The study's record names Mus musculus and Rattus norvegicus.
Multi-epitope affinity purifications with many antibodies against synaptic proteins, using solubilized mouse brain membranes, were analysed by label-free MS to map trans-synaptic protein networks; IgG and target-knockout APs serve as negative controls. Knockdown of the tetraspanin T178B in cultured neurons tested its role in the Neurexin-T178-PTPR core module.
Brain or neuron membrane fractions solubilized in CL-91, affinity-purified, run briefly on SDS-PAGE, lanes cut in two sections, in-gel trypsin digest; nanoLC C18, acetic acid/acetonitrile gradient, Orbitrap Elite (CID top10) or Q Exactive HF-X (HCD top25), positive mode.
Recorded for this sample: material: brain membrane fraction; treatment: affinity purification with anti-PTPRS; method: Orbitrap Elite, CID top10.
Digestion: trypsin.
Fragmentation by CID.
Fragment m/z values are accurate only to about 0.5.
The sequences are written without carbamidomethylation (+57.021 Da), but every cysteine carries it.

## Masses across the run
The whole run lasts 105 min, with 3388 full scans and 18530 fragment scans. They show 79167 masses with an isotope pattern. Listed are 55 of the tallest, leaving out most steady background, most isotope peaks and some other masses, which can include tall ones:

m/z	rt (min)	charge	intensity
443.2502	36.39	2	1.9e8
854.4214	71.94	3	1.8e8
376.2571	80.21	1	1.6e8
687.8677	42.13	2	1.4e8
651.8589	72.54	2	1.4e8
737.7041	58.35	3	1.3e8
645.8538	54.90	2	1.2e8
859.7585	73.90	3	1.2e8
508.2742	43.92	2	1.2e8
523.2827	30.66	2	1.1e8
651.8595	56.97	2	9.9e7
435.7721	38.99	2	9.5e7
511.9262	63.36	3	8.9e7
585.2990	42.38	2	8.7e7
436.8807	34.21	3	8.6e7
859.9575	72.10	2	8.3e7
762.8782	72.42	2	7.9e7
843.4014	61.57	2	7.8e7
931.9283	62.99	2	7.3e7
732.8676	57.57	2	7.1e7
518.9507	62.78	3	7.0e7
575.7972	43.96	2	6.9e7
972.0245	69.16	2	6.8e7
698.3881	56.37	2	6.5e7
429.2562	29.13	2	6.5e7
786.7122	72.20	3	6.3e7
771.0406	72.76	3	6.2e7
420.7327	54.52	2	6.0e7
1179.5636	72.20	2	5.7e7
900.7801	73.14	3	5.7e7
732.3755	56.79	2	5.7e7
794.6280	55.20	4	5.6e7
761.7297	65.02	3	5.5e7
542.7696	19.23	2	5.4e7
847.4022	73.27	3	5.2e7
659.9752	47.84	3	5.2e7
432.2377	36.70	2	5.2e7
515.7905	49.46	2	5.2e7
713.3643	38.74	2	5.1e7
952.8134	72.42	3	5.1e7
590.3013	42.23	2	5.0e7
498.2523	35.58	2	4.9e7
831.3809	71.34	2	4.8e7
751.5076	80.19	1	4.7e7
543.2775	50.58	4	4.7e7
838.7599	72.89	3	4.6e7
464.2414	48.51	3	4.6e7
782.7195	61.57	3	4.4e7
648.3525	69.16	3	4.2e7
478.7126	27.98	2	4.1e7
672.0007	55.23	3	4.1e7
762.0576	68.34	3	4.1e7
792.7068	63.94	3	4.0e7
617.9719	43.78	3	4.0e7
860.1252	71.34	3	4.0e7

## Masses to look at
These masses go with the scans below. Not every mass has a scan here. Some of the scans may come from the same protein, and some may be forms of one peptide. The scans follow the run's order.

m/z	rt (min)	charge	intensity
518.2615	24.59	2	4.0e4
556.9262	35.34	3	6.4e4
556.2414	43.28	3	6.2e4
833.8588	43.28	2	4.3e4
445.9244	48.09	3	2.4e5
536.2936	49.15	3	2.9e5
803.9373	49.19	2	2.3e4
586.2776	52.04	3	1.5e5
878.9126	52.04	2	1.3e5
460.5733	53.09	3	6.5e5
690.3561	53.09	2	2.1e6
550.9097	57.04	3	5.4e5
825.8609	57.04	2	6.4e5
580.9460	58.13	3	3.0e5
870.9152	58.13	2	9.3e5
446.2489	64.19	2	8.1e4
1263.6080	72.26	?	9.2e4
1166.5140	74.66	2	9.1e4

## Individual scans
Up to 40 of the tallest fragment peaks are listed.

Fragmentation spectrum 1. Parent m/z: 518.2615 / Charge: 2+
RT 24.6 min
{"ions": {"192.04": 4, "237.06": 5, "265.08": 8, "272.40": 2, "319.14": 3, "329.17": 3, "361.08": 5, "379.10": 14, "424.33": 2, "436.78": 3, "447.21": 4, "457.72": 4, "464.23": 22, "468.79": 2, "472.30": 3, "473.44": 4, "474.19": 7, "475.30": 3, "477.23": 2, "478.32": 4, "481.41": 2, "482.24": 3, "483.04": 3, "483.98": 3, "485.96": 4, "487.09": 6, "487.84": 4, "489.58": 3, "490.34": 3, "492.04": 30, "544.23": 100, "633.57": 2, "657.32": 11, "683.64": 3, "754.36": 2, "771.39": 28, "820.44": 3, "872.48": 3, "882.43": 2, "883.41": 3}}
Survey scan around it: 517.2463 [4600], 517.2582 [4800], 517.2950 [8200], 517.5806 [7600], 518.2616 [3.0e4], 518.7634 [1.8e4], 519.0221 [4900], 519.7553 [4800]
Likeliest peptide: YTNLPQGSR
Estimated confidence: 99%
Annotation:
544.23 y5
492.04 b4
771.39 y7
464.23 a4
379.10 b3
657.32 y6
265.08 b2
474.19 b4-H2O
361.08 b3-H2O
237.06 a2
447.21 y4
319.14 y3
329.17 y6^2
872.48 y8
436.78 y8^2
754.36 y7-NH3

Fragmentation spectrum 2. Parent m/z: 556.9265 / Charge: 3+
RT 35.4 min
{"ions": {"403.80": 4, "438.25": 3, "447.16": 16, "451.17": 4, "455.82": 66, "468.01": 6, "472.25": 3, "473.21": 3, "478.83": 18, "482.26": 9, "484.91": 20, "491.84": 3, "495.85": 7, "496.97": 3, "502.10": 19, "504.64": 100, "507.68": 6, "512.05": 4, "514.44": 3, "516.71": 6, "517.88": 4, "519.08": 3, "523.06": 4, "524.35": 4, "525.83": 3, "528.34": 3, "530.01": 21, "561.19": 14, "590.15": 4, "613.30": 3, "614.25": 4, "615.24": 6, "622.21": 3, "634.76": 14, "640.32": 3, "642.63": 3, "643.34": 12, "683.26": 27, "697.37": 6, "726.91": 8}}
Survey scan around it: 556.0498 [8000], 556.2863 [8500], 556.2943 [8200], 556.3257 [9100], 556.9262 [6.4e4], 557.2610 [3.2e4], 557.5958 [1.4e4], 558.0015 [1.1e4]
Likeliest peptide: ESSPFIN[+0.9840]STDTEKGR
Estimated confidence: 98%
Annotation:
504.64 y9^2
455.82 y12^3
683.26 y12^2
484.91 y13^3
447.16 y8^2
561.19 y10^2
634.76 y11^2
643.34 b6-H2O
726.91 y13^2

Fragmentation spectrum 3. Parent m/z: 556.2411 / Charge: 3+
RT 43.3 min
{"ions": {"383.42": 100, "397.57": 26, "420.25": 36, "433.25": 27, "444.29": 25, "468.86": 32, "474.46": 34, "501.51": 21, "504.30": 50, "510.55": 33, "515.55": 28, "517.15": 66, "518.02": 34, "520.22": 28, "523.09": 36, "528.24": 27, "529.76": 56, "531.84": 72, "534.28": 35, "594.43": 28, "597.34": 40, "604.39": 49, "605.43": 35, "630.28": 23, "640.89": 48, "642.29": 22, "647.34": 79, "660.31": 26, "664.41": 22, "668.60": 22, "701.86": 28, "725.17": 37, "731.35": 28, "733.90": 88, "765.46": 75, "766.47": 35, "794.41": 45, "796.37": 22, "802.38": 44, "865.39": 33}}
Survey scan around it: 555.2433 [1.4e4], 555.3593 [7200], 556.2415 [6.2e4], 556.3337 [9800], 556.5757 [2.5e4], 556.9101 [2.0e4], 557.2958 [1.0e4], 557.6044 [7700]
Likeliest peptide: AEDASGEAAAM[+15.9949]LNNMR
Estimated confidence: 99%
Annotation:
733.90 y14^2
647.34 y5
504.30 y9^2
640.89 y12^2
794.41 y6
802.38 b9
597.34 y11^2
420.25 y3
534.28 y4
865.39 y7
468.86 y8^2
731.35 b8
433.25 y7^2
660.31 b7
630.28 y5-NH3
642.29 b7-H2O

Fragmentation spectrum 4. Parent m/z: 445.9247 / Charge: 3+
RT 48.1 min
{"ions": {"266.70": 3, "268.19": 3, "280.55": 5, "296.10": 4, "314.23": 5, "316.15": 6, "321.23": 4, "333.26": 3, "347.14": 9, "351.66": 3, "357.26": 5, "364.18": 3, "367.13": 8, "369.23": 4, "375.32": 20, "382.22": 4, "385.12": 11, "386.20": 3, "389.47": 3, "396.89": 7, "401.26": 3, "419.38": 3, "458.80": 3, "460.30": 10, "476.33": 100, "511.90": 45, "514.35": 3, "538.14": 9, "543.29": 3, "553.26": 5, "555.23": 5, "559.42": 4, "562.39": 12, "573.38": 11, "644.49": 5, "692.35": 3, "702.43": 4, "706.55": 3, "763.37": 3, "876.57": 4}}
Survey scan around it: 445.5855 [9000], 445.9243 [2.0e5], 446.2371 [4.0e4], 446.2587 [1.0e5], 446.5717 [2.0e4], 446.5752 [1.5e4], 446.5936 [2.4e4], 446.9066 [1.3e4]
Likeliest peptide: ETT[-18.0106]AGHLALLVTK
Estimated confidence: 35%
Lower-ranked matches: ET[-18.0106]TAGHLALLVTK - 30%; E[-18.0106]TTAGHLALLVTK - 25%
The doubt is over which residue is modified.
Annotation (top candidate):
476.33 y9^2
511.90 y10^2
573.38 y5
385.12 b4
460.30 y4
347.14 y3
367.13 b4-H2O
644.49 y6
296.10 b3-H2O
382.22 b8^2
692.35 b7
763.37 b8
386.20 b4+i

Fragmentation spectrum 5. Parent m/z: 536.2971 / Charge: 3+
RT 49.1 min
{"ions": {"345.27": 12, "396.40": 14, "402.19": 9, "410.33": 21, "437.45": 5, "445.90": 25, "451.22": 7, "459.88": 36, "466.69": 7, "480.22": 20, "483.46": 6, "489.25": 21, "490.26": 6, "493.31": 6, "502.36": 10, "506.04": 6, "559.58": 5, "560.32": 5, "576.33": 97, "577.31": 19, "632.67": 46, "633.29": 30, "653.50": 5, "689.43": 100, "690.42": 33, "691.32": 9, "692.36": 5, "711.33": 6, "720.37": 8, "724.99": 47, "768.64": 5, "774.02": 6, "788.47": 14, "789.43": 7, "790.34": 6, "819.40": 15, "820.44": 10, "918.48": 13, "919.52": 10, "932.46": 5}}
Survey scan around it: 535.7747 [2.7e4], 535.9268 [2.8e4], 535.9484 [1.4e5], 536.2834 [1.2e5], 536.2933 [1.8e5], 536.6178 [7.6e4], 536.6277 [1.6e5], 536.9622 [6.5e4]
Likeliest peptide: VKGFCQVVISSNLR
Estimated confidence: 90%
Annotation:
689.43 y6
576.33 y5
459.88 b8^2
489.25 y4
410.33 b7^2
577.31 y5+i
819.40 b7
788.47 y7
918.48 b8
345.27 y6^2
919.52 b8+i
820.44 b7+i
402.19 y3
720.37 b6
789.43 y7+i
490.26 y4+i

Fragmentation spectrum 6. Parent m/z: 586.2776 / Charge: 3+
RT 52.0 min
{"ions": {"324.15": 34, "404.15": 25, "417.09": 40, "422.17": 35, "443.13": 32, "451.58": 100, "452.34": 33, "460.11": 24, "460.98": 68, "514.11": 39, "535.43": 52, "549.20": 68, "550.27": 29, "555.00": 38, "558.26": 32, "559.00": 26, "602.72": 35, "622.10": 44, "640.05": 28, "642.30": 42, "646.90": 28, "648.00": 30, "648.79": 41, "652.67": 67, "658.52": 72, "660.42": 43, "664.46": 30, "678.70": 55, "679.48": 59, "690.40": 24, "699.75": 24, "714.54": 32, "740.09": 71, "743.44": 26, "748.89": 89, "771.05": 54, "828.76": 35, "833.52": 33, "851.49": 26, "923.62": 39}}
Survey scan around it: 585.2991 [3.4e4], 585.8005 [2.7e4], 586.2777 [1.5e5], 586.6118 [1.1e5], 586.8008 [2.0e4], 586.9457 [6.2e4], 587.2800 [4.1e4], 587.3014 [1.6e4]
Likeliest peptide: IFTVAQMDDNSIQM[+15.9949]K
Estimated confidence: 99%
Annotation:
748.89 y13^2
549.20 y9^2
535.43 y4
622.10 y5
660.42 b6
648.79 y11^2
422.17 y3
640.05 y11-H2O^2 or y11-NH3^2
851.49 y7
404.15 y3-H2O

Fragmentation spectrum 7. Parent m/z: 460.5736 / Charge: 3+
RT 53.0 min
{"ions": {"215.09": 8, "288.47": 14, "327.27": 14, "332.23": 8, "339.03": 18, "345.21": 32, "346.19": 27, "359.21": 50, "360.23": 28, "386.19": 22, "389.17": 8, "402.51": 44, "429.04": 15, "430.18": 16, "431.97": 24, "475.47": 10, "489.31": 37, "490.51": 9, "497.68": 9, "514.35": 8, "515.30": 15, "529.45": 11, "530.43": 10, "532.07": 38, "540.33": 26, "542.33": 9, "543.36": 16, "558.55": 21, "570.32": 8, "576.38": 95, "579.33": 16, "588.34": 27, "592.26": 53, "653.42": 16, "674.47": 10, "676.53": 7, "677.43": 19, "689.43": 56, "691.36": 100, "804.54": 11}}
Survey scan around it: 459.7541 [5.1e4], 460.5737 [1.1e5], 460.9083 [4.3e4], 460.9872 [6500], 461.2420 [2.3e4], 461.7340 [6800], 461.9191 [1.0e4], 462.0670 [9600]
Relative to scan 5, this peptide measures about 227.17 Da lighter. Shared peaks include that scan's y4, y5, y6 and y6^2. Moved by the same mass: that scan's b7 to 592.26 (b5 here), b8 to 691.36 (b6 here).
Likeliest peptide: GFCQVVISSNLR
Estimated confidence: 99%
Annotation:
691.36 b6
576.38 y5
689.43 y6
592.26 b5
402.51 b7^2 or y3
489.31 y4
345.21 y6^2
588.34 y10^2
804.54 b7

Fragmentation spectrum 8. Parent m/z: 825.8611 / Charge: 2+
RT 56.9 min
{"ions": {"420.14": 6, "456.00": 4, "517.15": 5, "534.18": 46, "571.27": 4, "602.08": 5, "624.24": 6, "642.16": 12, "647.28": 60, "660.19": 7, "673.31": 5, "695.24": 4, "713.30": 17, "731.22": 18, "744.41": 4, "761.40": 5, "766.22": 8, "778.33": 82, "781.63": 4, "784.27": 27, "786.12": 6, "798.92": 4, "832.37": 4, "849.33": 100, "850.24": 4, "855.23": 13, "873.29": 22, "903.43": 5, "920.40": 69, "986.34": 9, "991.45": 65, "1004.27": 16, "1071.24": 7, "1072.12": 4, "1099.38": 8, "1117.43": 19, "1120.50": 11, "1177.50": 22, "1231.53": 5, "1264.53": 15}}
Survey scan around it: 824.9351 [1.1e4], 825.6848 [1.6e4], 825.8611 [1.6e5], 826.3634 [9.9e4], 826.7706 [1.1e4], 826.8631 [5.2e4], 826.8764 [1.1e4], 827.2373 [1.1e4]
Against scan 3, this peptide measures about 15.99 Da lighter. Recurring here: scan 3's b7, b8, y3, y4 and y5. Shifted by that mass: that scan's y6 to 778.33, y7 to 849.33.
Likeliest peptide: AEDASGEAAAMLNNMR
Estimated confidence: 99%
Annotation:
849.33 y7
778.33 y6
920.40 y8
991.45 y9
647.28 y5
534.18 y4
784.27 b9-H2O
873.29 b10
1177.50 y11
1117.43 b12
731.22 b8
713.30 b8-H2O
1004.27 b11
1264.53 y12
855.23 b10-H2O
642.16 b7-H2O
1120.50 y10
986.34 b11-H2O
1099.38 b12-H2O
660.19 b7
420.14 y3
1231.53 b13
517.15 y4-NH3
903.43 y8-NH3
761.40 y6-NH3
832.37 y7-NH3
850.24 y7+i
456.00 b5-H2O

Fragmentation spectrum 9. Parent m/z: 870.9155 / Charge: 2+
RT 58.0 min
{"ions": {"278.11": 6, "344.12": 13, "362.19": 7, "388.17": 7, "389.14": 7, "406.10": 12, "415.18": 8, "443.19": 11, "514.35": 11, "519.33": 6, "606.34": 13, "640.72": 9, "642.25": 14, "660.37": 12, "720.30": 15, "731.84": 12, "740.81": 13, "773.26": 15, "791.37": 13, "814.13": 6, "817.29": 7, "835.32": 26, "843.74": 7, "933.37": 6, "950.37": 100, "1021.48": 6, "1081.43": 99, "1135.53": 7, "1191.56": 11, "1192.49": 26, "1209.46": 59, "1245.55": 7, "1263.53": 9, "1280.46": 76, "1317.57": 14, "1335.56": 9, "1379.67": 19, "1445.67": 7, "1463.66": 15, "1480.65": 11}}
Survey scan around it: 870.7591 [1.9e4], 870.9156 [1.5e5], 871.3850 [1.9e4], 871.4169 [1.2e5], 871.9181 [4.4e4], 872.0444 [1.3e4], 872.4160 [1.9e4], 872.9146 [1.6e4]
Relative to scan 6, the neutral mass is about 15.99 Da lighter. The peaks in common include scan 6's b6. Moved by the same mass, divided by the ion's charge: that scan's y3 to 406.10, y4 to 519.33, y5 to 606.34, y7 to 835.32, y11^2 to 640.72.
Likeliest peptide: IFTVAQMDDNSIQMK
Estimated confidence: 99%
Annotation:
950.37 y8
1081.43 y9
1280.46 y11
1209.46 y10
835.32 y7
1192.49 y10-NH3
1379.67 y12
773.26 b7-H2O
720.30 y6
1463.66 b13
642.25 b6-H2O
1317.57 b12-H2O
791.37 b7
344.12 b3-H2O
606.34 y5
740.81 y13^2
731.84 y13-H2O^2
406.10 y3
660.37 b6
443.19 b4-H2O
1480.65 y13
1191.56 y10-H2O
514.35 b5-H2O
1335.56 b12
1263.53 y11-NH3
640.72 y11^2
362.19 b3
389.14 y3-NH3
388.17 y3-H2O
1445.67 b13-H2O
817.29 y7-H2O
1135.53 b10
519.33 y4
278.11 y2
933.37 y8-NH3
1021.48 b9

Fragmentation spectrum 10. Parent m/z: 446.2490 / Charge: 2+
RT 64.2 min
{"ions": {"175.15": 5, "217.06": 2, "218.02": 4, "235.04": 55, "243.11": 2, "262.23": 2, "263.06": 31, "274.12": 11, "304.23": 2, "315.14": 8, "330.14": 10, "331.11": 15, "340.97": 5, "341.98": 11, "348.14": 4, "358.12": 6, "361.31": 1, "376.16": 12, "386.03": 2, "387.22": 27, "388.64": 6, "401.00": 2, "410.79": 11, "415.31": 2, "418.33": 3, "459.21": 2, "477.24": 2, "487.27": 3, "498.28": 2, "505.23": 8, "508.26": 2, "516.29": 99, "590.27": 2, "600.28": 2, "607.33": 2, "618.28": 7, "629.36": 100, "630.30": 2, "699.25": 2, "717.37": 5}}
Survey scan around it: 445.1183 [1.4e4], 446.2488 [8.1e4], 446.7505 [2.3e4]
Likeliest peptide: N[+0.9840]FIELVR
Estimated confidence: 99%
Annotation:
629.36 y5
516.29 y4
235.04 a2
263.06 b2
387.22 y3
376.16 b3
274.12 y2
315.14 y5^2
505.23 b4
618.28 b5
358.12 b3-H2O
388.64 y6^2
717.37 b6
175.15 y1
348.14 a3
487.27 b4-H2O
477.24 a4
699.25 b6-H2O
498.28 y4-H2O
590.27 a5
600.28 b5-H2O
630.30 y5+i

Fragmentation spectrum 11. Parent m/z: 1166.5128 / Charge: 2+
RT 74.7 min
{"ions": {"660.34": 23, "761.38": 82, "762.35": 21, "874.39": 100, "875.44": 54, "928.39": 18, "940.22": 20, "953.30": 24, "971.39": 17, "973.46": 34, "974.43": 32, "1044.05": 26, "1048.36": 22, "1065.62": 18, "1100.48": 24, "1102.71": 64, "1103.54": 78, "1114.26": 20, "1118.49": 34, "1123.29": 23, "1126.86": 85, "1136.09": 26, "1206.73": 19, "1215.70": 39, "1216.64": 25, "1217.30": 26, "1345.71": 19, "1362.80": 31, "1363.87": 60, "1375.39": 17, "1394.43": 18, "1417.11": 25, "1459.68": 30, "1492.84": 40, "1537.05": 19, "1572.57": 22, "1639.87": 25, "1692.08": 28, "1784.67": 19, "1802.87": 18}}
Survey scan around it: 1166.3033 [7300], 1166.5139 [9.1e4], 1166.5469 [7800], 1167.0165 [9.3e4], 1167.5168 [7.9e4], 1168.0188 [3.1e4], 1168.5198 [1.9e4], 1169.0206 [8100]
Likeliest peptide: NGDENYM[+15.9949]EFLEVLTEQ[+0.9840]LDR
Estimated confidence: 15%
Lower-ranked matches: NGDEN[+0.9840]YM[+15.9949]EFLEVLTEQLDR - 10%; N[+0.9840]GDENYM[+15.9949]EFLEVLTEQLDR - 5%
The doubt is over which residue is modified.
Annotation (top candidate):
1103.54 y9
1363.87 y11
1492.84 y12
1639.87 y13
1100.48 y18-H2O^2
1345.71 y11-H2O
1802.87 y14

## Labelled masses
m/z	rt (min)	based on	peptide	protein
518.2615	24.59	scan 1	YTNLPQGSR	Slc12a5
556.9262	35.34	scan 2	ESSPFIN[+0.9840]STDTEKGR	Slc12a5
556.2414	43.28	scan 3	AEDASGEAAAM[+15.9949]LNNMR	Slc12a5
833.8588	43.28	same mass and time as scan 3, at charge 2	AEDASGEAAAM[+15.9949]LNNMR	Slc12a5
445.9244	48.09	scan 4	ETT[-18.0106]AGHLALLVTK (site uncertain)	Slc12a5
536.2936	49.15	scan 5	VKGFCQVVISSNLR	Slc12a5
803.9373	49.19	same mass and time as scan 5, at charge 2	VKGFCQVVISSNLR	Slc12a5
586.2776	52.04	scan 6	IFTVAQMDDNSIQM[+15.9949]K	Slc12a5 (or a close relative)
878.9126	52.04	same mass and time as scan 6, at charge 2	IFTVAQMDDNSIQM[+15.9949]K	Slc12a5 (or a close relative)
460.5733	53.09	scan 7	GFCQVVISSNLR	Slc12a5
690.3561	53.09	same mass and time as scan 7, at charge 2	GFCQVVISSNLR	Slc12a5
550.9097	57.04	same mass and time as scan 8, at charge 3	AEDASGEAAAMLNNMR	Slc12a5
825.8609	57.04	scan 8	AEDASGEAAAMLNNMR	Slc12a5
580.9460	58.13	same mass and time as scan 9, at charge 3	IFTVAQMDDNSIQMK	Slc12a5 (or a close relative)
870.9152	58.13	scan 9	IFTVAQMDDNSIQMK	Slc12a5 (or a close relative)
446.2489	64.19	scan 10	N[+0.9840]FIELVR	Slc12a5
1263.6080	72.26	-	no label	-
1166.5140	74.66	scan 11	NGDENYM[+15.9949]EFLEVLTEQ[+0.9840]LDR (only a guess)	Slc12a5, if the peptide is right

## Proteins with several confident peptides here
- Scans 1, 2, 3, 4, 5, 6, 7, 8, 9 and 10: 8 peptides of Solute carrier family 12 member 5 (Slc12a5, Q91V14, Mus musculus). These scans cover residues 47-61, 91-99, 239-254, 761-774, 813-832 and 881-895 of its 1138 residues. 1 of the peptides could also come from a close relative. Scan 11 may belong here too.